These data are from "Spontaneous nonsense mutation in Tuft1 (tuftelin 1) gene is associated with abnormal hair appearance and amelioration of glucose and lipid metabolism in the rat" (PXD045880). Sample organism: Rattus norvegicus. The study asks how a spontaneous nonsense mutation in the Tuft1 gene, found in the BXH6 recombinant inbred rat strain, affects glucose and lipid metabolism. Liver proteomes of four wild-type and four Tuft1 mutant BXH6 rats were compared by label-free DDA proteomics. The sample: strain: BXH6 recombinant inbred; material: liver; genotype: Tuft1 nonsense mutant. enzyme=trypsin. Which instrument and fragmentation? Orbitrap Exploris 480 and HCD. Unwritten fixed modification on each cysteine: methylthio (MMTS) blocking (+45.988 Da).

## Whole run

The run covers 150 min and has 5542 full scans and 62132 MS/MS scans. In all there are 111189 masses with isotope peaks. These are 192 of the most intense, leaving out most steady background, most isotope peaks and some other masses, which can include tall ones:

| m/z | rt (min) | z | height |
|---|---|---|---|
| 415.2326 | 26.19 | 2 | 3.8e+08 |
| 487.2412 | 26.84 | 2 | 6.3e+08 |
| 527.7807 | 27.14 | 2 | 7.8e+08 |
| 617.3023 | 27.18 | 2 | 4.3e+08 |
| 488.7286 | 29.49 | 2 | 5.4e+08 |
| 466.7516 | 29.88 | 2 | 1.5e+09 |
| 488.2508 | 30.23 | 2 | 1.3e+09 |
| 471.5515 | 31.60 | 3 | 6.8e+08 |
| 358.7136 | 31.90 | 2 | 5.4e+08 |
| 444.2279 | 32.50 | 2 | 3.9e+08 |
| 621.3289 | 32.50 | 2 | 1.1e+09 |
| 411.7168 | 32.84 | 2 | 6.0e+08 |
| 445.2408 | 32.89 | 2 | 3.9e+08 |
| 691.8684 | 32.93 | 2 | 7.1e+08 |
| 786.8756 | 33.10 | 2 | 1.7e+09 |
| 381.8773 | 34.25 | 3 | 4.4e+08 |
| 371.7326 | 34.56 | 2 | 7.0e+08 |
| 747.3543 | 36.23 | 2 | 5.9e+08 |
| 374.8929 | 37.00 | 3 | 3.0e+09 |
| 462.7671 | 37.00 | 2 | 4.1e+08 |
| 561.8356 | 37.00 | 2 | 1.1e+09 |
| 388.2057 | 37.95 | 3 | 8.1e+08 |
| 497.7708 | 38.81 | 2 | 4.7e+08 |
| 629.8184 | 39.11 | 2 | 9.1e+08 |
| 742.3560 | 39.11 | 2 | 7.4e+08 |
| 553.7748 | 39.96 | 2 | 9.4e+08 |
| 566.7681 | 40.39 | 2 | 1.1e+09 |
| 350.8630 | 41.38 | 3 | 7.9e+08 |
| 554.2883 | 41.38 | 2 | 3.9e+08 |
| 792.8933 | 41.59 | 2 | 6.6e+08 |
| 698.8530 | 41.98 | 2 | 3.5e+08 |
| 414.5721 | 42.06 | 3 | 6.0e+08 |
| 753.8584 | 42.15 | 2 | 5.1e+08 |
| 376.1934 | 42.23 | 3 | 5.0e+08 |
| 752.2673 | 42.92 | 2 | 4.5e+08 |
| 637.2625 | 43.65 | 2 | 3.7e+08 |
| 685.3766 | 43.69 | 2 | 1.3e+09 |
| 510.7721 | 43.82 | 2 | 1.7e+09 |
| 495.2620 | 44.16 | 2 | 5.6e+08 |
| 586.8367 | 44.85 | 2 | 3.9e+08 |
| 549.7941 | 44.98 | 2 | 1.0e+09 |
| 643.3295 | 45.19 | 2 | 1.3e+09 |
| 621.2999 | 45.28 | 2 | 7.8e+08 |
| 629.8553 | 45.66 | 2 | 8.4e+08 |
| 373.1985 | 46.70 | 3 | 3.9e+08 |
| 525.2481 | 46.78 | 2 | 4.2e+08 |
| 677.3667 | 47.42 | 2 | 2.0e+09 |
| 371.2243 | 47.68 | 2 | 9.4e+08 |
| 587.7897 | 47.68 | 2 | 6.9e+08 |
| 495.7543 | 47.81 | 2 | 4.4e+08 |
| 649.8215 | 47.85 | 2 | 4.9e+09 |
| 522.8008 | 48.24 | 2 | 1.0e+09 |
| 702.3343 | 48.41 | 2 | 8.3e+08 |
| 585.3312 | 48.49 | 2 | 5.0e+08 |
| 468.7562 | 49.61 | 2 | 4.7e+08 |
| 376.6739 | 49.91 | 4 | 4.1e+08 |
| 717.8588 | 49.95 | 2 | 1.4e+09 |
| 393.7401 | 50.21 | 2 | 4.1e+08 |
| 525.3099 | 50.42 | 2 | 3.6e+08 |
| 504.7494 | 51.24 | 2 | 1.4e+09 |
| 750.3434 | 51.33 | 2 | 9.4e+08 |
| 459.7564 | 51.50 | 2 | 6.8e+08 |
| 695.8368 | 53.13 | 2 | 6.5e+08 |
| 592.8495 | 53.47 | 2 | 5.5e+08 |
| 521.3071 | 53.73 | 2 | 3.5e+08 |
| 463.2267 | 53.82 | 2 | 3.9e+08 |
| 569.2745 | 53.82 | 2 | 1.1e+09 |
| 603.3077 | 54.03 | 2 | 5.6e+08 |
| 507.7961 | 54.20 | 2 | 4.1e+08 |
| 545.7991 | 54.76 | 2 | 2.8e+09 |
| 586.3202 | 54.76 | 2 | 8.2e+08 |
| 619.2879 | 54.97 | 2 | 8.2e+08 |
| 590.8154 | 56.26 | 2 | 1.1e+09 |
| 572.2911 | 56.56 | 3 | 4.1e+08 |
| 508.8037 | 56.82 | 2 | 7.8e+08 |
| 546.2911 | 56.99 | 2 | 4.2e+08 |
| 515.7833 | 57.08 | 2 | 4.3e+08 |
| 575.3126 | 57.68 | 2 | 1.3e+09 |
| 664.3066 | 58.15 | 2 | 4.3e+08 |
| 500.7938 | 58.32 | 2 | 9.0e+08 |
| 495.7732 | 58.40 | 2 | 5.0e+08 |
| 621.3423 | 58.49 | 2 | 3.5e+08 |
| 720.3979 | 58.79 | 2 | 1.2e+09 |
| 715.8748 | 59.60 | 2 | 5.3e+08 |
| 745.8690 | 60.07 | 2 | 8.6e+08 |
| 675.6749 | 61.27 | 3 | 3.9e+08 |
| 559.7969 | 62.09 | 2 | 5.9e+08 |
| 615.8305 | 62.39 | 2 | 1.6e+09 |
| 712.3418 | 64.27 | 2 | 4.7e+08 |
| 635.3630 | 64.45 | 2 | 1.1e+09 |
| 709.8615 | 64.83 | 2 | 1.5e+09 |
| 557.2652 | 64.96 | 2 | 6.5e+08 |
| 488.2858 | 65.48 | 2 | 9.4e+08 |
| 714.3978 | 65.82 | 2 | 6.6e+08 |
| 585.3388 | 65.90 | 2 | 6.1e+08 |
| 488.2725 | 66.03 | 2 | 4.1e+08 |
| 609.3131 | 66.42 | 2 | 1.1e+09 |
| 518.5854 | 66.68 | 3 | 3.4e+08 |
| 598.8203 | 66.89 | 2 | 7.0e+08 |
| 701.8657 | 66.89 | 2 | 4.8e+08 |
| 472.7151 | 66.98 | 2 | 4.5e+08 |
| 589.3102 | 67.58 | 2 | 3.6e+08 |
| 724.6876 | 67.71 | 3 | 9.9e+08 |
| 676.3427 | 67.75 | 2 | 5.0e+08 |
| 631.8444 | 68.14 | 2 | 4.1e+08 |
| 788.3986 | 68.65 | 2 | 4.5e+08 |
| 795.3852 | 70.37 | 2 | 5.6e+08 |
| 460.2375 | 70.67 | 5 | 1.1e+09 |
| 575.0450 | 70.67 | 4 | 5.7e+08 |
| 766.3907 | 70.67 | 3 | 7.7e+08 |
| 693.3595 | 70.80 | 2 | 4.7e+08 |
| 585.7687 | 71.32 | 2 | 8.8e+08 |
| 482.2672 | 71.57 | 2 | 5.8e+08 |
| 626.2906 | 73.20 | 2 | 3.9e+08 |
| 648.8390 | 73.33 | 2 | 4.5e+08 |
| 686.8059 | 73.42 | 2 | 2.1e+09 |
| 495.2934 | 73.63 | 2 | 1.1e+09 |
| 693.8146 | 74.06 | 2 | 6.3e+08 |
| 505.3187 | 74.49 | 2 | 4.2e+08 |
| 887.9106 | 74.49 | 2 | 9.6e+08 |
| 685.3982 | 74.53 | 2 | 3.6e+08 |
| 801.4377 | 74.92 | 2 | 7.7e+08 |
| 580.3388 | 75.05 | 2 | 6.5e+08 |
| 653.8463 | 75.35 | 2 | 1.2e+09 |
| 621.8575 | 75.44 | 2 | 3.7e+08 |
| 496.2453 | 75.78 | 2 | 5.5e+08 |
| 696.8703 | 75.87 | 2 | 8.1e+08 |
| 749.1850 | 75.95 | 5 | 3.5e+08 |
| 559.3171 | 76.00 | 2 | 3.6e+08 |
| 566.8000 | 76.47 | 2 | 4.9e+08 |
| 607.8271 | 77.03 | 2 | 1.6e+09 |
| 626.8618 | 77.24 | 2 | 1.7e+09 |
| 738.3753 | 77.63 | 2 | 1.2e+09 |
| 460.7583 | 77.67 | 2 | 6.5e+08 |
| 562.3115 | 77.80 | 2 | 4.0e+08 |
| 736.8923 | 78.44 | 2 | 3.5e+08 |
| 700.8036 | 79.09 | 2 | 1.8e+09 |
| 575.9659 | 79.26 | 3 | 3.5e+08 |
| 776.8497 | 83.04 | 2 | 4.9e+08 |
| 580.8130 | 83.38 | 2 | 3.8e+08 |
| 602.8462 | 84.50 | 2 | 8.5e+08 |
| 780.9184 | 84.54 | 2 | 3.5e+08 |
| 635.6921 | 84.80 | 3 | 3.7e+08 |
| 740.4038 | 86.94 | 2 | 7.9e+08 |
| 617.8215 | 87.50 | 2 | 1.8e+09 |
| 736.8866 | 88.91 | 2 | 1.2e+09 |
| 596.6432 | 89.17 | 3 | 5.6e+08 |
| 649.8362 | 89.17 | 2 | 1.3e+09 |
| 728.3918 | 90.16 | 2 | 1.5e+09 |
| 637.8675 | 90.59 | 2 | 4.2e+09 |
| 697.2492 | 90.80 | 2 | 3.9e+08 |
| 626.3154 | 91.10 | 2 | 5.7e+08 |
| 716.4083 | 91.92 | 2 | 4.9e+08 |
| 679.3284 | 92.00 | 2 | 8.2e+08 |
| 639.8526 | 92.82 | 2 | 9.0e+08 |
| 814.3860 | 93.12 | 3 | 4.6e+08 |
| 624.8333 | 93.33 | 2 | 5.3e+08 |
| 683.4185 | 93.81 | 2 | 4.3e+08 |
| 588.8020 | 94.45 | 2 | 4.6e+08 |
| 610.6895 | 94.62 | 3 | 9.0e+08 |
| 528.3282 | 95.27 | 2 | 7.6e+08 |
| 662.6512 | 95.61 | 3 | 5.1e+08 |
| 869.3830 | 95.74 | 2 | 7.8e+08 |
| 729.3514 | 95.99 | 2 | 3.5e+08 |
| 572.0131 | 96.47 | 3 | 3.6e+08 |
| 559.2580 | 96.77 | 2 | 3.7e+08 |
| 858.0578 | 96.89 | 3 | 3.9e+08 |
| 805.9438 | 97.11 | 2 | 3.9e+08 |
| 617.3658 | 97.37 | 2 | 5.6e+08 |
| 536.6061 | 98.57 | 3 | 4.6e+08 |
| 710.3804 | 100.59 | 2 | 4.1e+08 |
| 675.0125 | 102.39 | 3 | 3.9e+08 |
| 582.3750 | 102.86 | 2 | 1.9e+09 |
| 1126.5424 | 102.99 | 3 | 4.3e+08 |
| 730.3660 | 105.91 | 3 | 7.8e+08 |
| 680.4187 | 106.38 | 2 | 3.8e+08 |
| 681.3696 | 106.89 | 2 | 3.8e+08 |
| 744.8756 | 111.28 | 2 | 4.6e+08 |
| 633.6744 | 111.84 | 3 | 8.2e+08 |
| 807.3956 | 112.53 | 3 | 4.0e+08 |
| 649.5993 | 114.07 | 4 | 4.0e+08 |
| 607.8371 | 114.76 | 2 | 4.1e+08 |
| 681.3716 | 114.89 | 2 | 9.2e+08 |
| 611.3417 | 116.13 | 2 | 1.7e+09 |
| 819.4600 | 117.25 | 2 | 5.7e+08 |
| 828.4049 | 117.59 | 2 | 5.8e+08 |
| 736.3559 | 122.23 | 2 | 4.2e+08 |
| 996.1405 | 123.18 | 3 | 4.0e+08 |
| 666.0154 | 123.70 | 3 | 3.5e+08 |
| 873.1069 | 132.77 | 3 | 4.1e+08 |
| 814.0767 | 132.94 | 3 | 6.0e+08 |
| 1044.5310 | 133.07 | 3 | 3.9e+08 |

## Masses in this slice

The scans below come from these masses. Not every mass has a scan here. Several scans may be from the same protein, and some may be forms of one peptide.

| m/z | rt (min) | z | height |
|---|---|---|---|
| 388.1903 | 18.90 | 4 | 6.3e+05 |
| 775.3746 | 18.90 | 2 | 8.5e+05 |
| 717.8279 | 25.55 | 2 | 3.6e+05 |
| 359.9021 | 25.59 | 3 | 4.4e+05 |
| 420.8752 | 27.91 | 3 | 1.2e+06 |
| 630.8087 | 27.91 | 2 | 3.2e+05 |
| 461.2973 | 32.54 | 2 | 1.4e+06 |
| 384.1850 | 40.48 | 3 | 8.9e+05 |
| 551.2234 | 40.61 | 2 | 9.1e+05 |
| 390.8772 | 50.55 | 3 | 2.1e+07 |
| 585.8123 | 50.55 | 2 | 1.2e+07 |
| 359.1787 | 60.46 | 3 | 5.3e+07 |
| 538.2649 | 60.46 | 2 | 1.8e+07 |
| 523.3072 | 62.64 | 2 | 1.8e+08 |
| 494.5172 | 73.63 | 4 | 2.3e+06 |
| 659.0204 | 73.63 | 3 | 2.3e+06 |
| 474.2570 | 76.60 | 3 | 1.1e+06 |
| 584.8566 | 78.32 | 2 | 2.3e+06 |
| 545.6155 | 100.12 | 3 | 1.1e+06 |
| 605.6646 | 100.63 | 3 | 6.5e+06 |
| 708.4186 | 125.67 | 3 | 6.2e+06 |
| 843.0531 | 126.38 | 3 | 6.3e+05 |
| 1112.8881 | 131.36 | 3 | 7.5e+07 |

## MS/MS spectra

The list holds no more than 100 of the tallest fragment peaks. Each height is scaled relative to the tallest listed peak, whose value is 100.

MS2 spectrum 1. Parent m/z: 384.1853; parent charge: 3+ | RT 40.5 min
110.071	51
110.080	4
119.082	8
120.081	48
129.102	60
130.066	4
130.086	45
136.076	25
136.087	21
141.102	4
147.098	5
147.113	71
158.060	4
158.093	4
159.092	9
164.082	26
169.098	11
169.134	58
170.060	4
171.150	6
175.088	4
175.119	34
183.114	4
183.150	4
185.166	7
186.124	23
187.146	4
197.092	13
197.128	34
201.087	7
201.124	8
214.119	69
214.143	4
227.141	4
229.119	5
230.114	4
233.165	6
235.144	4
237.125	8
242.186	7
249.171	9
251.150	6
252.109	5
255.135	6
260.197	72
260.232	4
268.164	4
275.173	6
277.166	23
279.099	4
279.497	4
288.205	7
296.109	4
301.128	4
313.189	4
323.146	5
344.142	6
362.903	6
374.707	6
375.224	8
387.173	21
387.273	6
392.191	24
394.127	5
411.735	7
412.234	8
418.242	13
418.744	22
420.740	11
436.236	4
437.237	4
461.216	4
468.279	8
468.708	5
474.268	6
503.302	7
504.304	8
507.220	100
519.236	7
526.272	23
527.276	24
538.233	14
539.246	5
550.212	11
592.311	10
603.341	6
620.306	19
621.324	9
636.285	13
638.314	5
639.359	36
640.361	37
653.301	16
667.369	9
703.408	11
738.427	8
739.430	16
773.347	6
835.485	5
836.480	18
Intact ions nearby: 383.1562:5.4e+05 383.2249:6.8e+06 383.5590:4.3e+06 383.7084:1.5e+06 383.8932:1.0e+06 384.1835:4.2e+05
Call: LTYHGVSPCK (0.98)
Peak labels: H immonium 110.07, y1-H2O 129.10, y1-NH3 130.09, Y immonium 136.08, y1 147.11, a2 187.15, b2-H2O 197.13, y2 296.11, y7²⁺ 387.17, y8²⁺ 468.71, y9²⁺ 519.24, y6 636.29, y7 773.35
Probably mixed in: VNVPVIGGHAGK (3+), giving b2 214.12, y3 275.17, b3 313.19, y6 526.27, y7 639.36, y8 738.43, y9 835.49

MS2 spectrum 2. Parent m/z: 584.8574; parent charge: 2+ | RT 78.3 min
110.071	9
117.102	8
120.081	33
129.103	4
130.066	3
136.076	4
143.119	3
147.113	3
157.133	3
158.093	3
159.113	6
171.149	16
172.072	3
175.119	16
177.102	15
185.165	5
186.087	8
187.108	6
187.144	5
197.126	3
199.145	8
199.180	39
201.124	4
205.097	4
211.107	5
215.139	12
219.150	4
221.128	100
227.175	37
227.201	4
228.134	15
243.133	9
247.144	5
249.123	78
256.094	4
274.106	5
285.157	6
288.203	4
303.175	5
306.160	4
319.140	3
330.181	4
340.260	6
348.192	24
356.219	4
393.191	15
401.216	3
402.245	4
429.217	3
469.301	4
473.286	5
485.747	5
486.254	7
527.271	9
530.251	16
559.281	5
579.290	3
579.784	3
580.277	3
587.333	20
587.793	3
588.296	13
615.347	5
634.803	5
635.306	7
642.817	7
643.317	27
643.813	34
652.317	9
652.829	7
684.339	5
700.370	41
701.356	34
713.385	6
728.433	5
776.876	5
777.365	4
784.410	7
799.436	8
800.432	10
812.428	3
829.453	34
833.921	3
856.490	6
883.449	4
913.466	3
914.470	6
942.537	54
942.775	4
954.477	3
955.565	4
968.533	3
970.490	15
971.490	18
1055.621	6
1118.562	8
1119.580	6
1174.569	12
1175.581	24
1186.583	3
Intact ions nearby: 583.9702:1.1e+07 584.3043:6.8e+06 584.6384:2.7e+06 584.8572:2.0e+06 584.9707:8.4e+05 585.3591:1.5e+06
Call: LLLELNAVQR (0.99)
Peak labels: y1-NH3 158.09, y1 175.12, a2 199.18, b2 227.18, int NAV 285.16, y2 303.18, b3 340.26, int LLE 356.22, y3 402.25, b4 469.30, y4 473.29, y7-NH3 812.43, y7 829.45, y8 942.54, y9 1055.62
Probably mixed in: TLVQILTEPR (2+), giving b2 215.14, y3 401.22, y5 615.35, y6 728.43, y7 856.49

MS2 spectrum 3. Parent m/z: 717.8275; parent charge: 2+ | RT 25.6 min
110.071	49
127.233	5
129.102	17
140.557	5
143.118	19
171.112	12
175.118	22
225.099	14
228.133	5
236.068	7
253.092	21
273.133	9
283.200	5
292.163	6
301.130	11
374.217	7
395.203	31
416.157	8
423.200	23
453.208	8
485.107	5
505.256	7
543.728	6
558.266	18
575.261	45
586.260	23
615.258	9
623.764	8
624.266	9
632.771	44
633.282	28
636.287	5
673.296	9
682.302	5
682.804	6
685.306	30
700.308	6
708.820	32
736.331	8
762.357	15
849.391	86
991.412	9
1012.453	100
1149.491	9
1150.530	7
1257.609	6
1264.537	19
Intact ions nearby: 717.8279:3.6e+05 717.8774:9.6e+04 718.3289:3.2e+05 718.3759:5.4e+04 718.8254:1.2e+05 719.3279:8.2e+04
Call: AVDHYSEQMAQR (0.99)
Peak labels: H immonium 110.07, a2 143.12, b2 171.11, y1 175.12, int DH-CO 225.10, int DH 253.09, int HY-CO 273.13, int HY 301.13, y3 374.22, a4 395.20, int DHY 416.16, b4 423.20, y4 505.26, a5 558.27, y9²⁺ 575.26, b5 586.26, y10-H2O²⁺ 623.76, y10-NH3²⁺ 624.27, y10²⁺ 632.77, b6 673.30, y11²⁺ 682.30, y11²⁺ isotope 682.80, precursor-H2O²⁺ 708.82, y6 762.36, y7 849.39, y8 1012.45, y9 1149.49, y10 1264.54

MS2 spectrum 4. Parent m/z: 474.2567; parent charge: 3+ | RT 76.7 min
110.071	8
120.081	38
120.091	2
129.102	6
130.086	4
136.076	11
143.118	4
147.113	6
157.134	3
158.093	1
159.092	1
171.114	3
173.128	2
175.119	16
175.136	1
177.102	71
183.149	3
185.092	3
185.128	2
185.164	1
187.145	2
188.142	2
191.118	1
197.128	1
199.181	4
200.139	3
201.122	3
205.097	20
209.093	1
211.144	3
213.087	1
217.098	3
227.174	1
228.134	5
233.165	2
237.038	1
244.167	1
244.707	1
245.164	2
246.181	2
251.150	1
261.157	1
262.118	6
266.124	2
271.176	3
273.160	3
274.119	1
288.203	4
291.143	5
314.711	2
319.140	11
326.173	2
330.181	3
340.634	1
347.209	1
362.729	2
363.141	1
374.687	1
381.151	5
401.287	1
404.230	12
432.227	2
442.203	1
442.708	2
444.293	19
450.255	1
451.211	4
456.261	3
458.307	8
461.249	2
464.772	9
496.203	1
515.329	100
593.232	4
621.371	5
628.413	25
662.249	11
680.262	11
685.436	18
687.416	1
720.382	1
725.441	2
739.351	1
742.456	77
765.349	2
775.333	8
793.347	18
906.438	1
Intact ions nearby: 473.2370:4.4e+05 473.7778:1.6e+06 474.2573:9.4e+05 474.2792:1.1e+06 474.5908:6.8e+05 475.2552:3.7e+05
Call: HQDPDSLIAGVLR (0.99)
Peak labels: H immonium 110.07, y1-NH3 158.09, y1 175.12, int AGV 228.13, b2 266.12, y2-NH3 271.18, y2 288.20, y6²⁺ 314.71, b6²⁺ 340.63, b3-H2O 363.14, b3 381.15, y4 444.29, y5 515.33, b5 593.23, y6 628.41, b6-H2O 662.25, b6 680.26, a7 765.35, b7-H2O 775.33, b7 793.35, b8 906.44
Probably mixed in: GFGGIGGILR (2+), giving b2 205.10, b3 262.12, b4 319.14, y3 401.29, b5 432.23, y4 458.31, y7 685.44, y8 742.46

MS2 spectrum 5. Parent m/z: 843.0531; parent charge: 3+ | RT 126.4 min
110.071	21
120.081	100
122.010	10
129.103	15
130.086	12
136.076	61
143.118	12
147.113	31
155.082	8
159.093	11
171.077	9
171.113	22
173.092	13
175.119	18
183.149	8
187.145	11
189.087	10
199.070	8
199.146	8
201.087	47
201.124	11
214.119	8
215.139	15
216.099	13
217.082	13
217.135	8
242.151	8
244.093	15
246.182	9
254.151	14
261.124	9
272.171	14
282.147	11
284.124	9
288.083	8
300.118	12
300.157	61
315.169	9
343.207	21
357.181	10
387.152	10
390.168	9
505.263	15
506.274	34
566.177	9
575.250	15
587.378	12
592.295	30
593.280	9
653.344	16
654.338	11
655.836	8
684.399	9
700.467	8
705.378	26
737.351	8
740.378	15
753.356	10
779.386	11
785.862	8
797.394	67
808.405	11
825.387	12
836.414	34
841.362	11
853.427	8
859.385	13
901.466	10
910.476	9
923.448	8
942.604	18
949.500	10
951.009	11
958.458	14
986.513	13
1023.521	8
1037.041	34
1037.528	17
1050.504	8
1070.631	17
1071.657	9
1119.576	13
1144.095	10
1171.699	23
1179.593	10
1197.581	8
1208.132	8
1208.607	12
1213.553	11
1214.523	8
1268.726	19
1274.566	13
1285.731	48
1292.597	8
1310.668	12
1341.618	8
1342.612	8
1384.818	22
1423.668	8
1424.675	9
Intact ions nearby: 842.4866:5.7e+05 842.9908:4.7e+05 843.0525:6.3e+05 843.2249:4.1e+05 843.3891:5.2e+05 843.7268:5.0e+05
Call: AETSDVANAVLDGADCIMLSGETAK (0.90)
Peak labels: y1-H2O 129.10, y1-NH3 130.09, y1 147.11, a2 173.09, b2 201.09, y2-NH3 201.12, b3-H2O 284.12, y5 505.26, y6 592.30, y7 705.38, y8 836.41, b9-H2O 841.36, b9 859.39, y9 949.50, b10 958.46
Probably mixed in: EAVVNTQELLDLLVK (2+), giving y2 246.18, b3 300.16, y5 587.38, y10 1171.70, y11 1285.73

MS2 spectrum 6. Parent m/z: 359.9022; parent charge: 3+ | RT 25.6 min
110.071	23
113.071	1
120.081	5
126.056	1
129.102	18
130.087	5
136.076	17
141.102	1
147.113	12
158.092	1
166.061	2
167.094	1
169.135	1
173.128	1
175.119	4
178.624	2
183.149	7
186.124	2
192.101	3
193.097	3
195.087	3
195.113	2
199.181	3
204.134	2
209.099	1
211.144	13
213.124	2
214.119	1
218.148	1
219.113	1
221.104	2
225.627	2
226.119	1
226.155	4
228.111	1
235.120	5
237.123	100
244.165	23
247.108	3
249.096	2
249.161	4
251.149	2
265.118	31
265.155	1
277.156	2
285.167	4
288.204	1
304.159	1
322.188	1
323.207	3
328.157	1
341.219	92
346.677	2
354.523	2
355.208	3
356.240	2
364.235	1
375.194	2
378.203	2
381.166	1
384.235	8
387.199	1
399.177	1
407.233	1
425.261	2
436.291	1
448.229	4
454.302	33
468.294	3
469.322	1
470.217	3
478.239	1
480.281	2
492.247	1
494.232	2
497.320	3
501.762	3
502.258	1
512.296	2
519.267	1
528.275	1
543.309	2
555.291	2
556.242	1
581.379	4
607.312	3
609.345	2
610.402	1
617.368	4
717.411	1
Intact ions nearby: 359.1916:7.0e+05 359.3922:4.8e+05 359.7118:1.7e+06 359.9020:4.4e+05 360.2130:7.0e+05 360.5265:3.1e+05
Call: unidentified

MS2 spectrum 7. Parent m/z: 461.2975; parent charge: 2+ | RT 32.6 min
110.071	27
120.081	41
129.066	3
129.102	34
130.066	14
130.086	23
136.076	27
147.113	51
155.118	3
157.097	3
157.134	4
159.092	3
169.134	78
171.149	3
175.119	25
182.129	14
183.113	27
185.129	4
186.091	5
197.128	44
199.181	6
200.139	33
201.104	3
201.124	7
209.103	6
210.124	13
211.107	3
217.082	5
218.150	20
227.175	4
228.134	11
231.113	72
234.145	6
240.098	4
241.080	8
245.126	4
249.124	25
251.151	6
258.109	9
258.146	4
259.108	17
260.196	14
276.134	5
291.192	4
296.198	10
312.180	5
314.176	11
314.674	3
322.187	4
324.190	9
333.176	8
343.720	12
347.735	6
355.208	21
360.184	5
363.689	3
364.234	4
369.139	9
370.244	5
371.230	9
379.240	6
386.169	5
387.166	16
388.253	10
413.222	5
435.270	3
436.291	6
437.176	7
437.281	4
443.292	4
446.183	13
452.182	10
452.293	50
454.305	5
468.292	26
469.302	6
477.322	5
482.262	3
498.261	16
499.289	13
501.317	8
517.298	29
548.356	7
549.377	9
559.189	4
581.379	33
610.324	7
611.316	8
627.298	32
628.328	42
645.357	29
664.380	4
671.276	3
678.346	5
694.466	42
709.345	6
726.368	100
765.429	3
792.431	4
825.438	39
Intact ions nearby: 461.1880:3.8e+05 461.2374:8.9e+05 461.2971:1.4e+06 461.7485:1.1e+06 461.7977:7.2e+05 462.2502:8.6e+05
Call: QVILLHAK (0.99)
Peak labels: H immonium 110.07, y1-H2O 129.10, y1-NH3 130.09, y1 147.11, a2 200.14, y2-NH3 201.12, b2-H2O 210.12, b2-NH3 211.11, y2 218.15, b2 228.13, y5²⁺ 291.19, int LHA 322.19, b3-NH3 324.19, b6-H2O²⁺ 343.72, y6²⁺ 347.74, y3 355.21, int LLH 364.23, b7-H2O²⁺ 379.24, int LLHA 435.27, b4-H2O 436.29, b4-NH3 437.28, precursor-H2O²⁺ 452.29, b4 454.31, y4 468.29, b5-H2O 549.38, y5 581.38, y6 694.47

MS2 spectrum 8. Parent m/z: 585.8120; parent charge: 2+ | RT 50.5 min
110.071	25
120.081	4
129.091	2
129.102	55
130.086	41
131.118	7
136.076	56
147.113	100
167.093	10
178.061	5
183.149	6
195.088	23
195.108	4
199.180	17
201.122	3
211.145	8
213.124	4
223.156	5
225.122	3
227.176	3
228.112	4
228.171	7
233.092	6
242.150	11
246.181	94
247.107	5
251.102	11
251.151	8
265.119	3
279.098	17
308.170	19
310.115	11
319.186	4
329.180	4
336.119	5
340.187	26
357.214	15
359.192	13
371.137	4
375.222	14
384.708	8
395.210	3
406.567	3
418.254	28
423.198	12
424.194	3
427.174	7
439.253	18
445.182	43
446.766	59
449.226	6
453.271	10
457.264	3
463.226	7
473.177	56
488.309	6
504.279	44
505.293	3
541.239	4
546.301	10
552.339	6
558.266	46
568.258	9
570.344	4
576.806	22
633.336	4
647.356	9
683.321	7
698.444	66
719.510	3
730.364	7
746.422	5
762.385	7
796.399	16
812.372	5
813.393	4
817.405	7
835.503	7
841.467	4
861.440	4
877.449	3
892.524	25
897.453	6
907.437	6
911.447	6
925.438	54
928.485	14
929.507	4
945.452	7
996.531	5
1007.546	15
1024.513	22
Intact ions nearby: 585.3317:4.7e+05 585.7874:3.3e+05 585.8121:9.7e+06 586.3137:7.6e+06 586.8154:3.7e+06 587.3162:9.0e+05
Call: YDGHLPIEVK (0.98)
Peak labels: H immonium 110.07, y1-H2O 129.10, y1-NH3 130.09, Y immonium 136.08, y1 147.11, int GH-CO 167.09, int LP-CO 183.15, int GH 195.09, int LP 211.15, int HL-CO 223.16, y2-H2O 228.17, y2 246.18, a2 251.10, int HL 251.15, b2 279.10, int GHL 308.17, int DGH 310.12, b3 336.12, int PIE 340.19, y3-H2O 357.21, y3 375.22, y7²⁺ 418.25, int DGHL 423.20, int PIEV 439.25, a4 445.18, y8²⁺ 446.77, int LPIE 453.27, b8²⁺ 463.23, b4 473.18, y4 488.31, y9²⁺ 504.28, precursor-H2O²⁺ 576.81, b6 683.32, y6 698.44, b7 796.40, y7 835.50, y8 892.52, b8-H2O 907.44, b8 925.44, y9 1007.55, b9 1024.51

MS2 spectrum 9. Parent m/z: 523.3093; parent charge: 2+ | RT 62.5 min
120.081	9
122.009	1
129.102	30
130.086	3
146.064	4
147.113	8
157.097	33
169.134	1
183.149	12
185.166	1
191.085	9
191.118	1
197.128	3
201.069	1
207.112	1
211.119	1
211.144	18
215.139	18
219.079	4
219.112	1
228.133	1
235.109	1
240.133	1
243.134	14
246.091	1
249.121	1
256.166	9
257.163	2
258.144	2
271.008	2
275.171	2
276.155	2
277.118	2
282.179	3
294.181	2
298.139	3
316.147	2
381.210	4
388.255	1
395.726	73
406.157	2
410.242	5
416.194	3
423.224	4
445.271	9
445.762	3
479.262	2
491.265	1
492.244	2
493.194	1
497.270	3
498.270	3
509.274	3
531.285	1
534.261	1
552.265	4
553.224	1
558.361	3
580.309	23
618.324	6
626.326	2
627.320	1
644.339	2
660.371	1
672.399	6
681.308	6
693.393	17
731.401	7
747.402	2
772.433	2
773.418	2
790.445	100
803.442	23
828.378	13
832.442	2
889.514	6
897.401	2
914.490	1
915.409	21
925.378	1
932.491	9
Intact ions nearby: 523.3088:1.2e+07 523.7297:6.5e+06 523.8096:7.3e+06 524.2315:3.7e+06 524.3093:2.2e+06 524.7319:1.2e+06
Call: GVVPLAQSFK (0.99)
Peak labels: F immonium 120.08, a2 129.10, y1-NH3 130.09, y1 147.11, b2 157.10, int VP-CO 169.13, int PL-CO 183.15, int VP 197.13, int SF-CO 207.11, int PL 211.14, int SF 235.11, b3 256.17, int PLA 282.18, y2 294.18, y3 381.21, y7²⁺ 395.73, int PLAQ 410.24, y4-H2O 491.27, y4-NH3 492.24, int PLAQS 497.27, y4 509.27, y5 580.31, int PLAQSF 644.34, y6 693.39, y7-H2O 772.43, y7-NH3 773.42, y7 790.45, y8 889.51

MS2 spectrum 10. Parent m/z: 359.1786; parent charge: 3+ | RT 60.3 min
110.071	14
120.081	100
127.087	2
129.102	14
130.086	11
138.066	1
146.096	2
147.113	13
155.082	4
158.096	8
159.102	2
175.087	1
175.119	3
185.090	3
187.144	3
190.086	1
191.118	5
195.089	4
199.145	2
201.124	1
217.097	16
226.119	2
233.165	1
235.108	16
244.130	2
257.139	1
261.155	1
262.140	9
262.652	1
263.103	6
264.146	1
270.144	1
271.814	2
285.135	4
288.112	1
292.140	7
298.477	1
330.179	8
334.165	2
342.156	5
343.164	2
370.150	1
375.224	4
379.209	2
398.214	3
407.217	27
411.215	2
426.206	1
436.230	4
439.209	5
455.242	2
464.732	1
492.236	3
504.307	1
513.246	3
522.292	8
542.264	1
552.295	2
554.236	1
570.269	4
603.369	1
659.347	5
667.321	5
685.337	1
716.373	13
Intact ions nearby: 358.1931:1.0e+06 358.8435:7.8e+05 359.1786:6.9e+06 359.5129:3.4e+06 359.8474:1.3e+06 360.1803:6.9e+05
Call: FDPGHFLDK (0.99)
Peak labels: H immonium 110.07, F immonium 120.08, int PG-CO 127.09, y1-H2O 129.10, y1-NH3 130.09, y1 147.11, int PG 155.08, int GH 195.09, a2 235.11, y2-H2O 244.13, int HF-CO 257.14, y2 262.14, b2 263.10, y7³⁺ 271.81, int HF 285.14, int PGH 292.14, y5²⁺ 330.18, int GHF 342.16, y3 375.22, y7-H2O²⁺ 398.21, y7²⁺ 407.22, int PGHF 439.21, int GHFL 455.24, y8²⁺ 464.73, int HFLD 513.25, y4 522.29, int PGHFL 552.30, b5 554.24, y5 659.35, int PGHFLD 667.32, y6 716.37

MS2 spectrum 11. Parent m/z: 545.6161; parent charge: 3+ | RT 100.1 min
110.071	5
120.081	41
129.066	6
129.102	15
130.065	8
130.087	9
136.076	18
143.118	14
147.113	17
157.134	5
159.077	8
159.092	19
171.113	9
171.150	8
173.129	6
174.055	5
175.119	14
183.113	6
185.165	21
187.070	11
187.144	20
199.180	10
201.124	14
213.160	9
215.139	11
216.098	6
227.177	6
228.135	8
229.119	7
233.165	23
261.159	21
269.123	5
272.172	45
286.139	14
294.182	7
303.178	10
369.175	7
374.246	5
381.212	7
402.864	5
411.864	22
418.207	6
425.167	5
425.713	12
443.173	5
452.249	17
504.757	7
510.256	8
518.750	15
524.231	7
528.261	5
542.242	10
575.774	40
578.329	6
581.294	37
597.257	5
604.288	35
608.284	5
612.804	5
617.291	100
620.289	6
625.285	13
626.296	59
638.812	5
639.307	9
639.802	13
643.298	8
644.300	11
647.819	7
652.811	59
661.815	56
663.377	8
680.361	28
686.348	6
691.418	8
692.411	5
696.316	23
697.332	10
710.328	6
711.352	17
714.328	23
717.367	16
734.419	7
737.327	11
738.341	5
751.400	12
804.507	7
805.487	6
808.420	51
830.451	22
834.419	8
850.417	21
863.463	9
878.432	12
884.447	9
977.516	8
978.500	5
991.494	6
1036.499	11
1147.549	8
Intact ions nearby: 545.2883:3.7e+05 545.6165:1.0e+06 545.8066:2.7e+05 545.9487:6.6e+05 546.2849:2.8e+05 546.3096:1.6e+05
Call: DPTEVTAIGAVEASFK (0.99)
Peak labels: F immonium 120.08, y1-H2O 129.10, y1-NH3 130.09, y1 147.11, int GAV 228.14, a3 286.14, y2 294.18, y3 381.21, b4-H2O 425.17, b4 443.17, y4 452.25, b5-H2O 524.23, b5 542.24, y5 581.29, b6-H2O 625.29, b6 643.30, y6 680.36, b7-H2O 696.32, b7 714.33, y7 751.40, y8 808.42, b9 884.45

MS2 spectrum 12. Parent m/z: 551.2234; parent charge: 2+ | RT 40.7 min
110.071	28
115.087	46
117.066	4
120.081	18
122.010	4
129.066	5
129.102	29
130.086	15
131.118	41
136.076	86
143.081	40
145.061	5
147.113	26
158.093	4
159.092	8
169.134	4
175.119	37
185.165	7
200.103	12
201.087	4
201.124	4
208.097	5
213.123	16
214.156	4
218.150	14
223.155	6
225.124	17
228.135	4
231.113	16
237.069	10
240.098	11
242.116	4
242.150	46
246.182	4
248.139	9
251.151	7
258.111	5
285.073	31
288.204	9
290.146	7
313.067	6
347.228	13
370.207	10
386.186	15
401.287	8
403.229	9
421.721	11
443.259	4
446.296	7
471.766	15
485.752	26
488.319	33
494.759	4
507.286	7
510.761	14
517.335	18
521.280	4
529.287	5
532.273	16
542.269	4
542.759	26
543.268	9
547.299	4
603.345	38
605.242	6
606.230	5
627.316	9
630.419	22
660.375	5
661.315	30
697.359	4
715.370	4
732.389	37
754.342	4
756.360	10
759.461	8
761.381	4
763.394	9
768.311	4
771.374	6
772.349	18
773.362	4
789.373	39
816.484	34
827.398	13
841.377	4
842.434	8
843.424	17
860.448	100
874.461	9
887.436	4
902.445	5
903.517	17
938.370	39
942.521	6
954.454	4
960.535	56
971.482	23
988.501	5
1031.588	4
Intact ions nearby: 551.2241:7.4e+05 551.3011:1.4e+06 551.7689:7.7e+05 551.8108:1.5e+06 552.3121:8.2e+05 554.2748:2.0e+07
Call: YCQEELDR (0.99)
Peak labels: Y immonium 136.08, y1-NH3 158.09, y1 175.12, a2 285.07, y2 290.15, b2 313.07, y6-H2O²⁺ 386.19, y3 403.23, y4 532.27, y5 661.32, y6-NH3 772.35, y6 789.37, y7 938.37
Probably mixed in: AAGSGELAVTVK (2+), giving b2 143.08, y1 147.11, b3 200.10, y2 246.18, y3 347.23, y4 446.30, y5 517.34, y6 630.42, y7 759.46, y8 816.48, y9 903.52, y10 960.54

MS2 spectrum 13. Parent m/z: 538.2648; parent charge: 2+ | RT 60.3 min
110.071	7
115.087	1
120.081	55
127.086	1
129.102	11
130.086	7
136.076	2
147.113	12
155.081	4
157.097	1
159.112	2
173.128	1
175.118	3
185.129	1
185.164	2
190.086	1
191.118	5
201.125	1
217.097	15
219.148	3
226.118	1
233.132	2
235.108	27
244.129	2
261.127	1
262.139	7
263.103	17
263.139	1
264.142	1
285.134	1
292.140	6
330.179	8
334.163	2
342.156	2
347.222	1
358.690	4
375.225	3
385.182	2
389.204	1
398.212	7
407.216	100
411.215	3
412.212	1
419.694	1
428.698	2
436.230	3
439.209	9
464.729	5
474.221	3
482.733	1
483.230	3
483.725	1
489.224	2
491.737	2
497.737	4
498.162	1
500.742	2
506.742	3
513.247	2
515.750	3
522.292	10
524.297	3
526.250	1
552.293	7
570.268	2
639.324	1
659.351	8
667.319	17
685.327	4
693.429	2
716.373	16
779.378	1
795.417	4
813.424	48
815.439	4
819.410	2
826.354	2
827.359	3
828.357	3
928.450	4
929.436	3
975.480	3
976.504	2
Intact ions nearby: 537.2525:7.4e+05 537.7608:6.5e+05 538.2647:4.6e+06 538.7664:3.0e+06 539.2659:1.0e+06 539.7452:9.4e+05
The same neutral mass as scan 10, in a different charge state and at about the same time. Recurring here: scan 10's y2, y3, y4, y5, y5²⁺, y6, y7²⁺ and y8²⁺.
Call: FDPGHFLDK (0.99)
Peak labels: H immonium 110.07, F immonium 120.08, int PG-CO 127.09, y1-H2O 129.10, y1-NH3 130.09, y1 147.11, int PG 155.08, a2 235.11, y2-H2O 244.13, y2 262.14, b2 263.10, int HF 285.13, int PGH 292.14, y5²⁺ 330.18, int GHF 342.16, y6²⁺ 358.69, y3 375.23, y7-H2O²⁺ 398.21, y7²⁺ 407.22, int PGHF 439.21, y8²⁺ 464.73, int HFLD 513.25, y4 522.29, int PGHFL 552.29, y5 659.35, int PGHFLD 667.32, y6 716.37, y7-H2O 795.42, y7 813.42, y8 928.45

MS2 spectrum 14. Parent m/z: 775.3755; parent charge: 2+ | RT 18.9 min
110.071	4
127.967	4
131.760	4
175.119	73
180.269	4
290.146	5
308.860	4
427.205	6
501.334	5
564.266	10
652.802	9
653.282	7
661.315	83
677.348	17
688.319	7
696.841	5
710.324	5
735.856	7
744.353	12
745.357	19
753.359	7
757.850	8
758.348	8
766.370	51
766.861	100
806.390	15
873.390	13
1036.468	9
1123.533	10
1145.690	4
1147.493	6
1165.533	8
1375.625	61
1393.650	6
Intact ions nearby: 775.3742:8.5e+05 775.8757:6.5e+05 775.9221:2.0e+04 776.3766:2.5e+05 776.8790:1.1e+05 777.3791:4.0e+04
Call: LDRETEELHHDR (0.99)
Peak labels: H immonium 110.07, y1 175.12, y2 290.15, y3 427.21, y4 564.27, y10-NH3²⁺ 652.80, y10²⁺ 661.32, y5 677.35, b11²⁺ 688.32, y11-NH3²⁺ 710.32, b6 744.35, precursor-H2O²⁺ 766.37, precursor-NH3²⁺ 766.86, y6 806.39, b7 873.39, b9 1123.53, y9 1165.53, b11 1375.63

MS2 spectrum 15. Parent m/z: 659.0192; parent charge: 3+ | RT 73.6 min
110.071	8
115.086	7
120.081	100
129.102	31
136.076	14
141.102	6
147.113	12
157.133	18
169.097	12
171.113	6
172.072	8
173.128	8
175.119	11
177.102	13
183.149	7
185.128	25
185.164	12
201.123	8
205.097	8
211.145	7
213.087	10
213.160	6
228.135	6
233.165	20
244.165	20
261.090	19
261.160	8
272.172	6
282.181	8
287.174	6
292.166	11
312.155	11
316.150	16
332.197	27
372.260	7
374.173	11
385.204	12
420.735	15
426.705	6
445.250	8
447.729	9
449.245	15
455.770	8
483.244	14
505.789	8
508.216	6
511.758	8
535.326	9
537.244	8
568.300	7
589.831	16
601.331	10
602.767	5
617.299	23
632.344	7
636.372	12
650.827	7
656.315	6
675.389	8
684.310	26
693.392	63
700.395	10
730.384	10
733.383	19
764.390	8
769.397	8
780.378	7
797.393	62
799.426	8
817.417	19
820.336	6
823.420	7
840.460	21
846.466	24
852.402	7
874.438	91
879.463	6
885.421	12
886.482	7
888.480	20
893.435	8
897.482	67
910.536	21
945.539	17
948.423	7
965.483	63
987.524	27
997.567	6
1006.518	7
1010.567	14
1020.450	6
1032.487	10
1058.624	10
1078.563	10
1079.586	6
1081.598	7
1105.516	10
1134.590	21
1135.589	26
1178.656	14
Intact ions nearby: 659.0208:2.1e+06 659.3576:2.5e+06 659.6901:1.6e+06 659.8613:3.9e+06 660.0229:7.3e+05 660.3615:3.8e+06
Call: LNDGHFIPALGFGTYKPK (0.99)
Peak labels: H immonium 110.07, F immonium 120.08, y1-H2O 129.10, Y immonium 136.08, int PA-CO 141.10, y1 147.11, int AL-CO 157.13, int PA 169.10, int LG 171.11, int GF-CO 177.10, int IP-CO 183.15, int AL 185.13, int GF 205.10, int IP 211.15, b2 228.14, int FI-CO 233.17, y2 244.17, int FI 261.16, int IPA 282.18, int YK 292.17, y3 372.26, y7²⁺ 420.74, b8²⁺ 447.73, y8²⁺ 449.25, b9²⁺ 483.24, y9²⁺ 505.79, y4 535.33, b5 537.24, b11²⁺ 568.30, y11²⁺ 589.83, y5 636.37, a6 656.32, y6-H2O 675.39, b6 684.31, y6 693.39, a7 769.40, b7 797.39, y7 840.46, y8 897.48, b9 965.48, y9 1010.57, b10 1078.56, y10 1081.60, b11 1135.59, y11 1178.66

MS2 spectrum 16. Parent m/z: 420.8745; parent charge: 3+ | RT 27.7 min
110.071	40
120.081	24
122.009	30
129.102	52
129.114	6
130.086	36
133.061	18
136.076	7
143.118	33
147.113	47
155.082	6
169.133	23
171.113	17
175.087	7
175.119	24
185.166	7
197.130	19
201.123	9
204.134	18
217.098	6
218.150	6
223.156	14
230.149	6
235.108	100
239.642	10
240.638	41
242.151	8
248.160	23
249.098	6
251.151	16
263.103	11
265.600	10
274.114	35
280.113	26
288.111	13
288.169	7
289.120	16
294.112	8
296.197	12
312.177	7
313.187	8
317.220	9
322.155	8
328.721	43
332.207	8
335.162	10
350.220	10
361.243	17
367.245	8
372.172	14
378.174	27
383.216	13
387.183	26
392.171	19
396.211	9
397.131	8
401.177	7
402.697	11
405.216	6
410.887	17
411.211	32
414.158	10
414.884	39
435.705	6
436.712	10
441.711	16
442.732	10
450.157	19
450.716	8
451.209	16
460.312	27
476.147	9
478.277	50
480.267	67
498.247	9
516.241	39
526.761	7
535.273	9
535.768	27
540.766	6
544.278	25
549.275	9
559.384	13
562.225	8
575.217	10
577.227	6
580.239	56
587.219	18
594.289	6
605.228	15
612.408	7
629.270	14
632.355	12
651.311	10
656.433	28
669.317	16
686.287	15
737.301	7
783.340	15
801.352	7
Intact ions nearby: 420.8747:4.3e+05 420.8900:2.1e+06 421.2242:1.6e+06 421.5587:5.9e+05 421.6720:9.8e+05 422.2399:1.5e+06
Call: HIVQPGCPAHR (0.99)
Peak labels: H immonium 110.07, R immonium 129.11, y1 175.12, a2 223.16, b4²⁺ 239.64, y4²⁺ 240.64, b2 251.15, b5²⁺ 288.17, y2 312.18, b3-H2O 332.21, b3 350.22, y3 383.22, y7²⁺ 392.17, b4 478.28, y4 480.27, y5 629.27, b6 632.36, y6 686.29, y7 783.34

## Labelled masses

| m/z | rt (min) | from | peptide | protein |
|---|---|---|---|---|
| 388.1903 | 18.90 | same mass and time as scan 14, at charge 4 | LDRETEELHHDR | Edf1 |
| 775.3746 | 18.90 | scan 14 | LDRETEELHHDR | Edf1 |
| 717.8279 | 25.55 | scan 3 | AVDHYSEQMAQR | Abcg3 |
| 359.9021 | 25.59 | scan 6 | unlabelled | - |
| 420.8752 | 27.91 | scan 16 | HIVQPGCPAHR | Dcakd |
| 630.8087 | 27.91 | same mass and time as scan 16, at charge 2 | HIVQPGCPAHR | Dcakd |
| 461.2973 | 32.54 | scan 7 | QVILLHAK | Dcakd |
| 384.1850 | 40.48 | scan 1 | LTYHGVSPCK | Rnf14 |
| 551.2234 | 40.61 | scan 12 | YCQEELDR | Abcg3 |
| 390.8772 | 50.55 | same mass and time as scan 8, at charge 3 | YDGHLPIEVK | Nampt |
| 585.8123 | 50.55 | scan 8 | YDGHLPIEVK | Nampt |
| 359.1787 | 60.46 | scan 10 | FDPGHFLDK | Cyp2c23 |
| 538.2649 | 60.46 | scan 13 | FDPGHFLDK | Cyp2c23 |
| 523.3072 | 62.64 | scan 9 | GVVPLAQSFK | Akr1c12 |
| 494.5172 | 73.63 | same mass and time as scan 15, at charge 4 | LNDGHFIPALGFGTYKPK | Akr1c12 |
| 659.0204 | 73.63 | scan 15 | LNDGHFIPALGFGTYKPK | Akr1c12 |
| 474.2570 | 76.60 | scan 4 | HQDPDSLIAGVLR | Tbc1d17 |
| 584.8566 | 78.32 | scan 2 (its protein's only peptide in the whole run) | LLLELNAVQR | Pxn (rests on one peptide) |
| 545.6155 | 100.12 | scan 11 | DPTEVTAIGAVEASFK | Pklr |
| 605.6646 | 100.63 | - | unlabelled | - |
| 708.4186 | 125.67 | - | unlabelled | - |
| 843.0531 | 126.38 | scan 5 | AETSDVANAVLDGADCIMLSGETAK | Pklr |
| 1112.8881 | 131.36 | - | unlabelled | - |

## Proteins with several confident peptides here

- Scans 3 and 12: 2 peptides of Guanylate binding protein family member 6 (Abcg3, A0A8I6A0D0). These scans cover residues 328-339 and 403-410 of its 558 residues.
- Scans 5 and 11: 2 peptides of Pyruvate kinase PKLR (Pklr, P12928). These scans cover residues 386-410 and 450-465 of its 574 residues.
- Scans 7 and 16: 2 peptides of Dephospho-CoA kinase domain-containing protein (Dcakd, Q6AY55). These scans cover residues 37-47 and 188-195 of its 240 residues.
- Scans 9 and 15: 2 peptides of Aldo-keto reductase family 1, member C13 (Akr1c12, A0A8I6AWI6). These scans cover residues 10-27 and 264-273 of its 323 residues.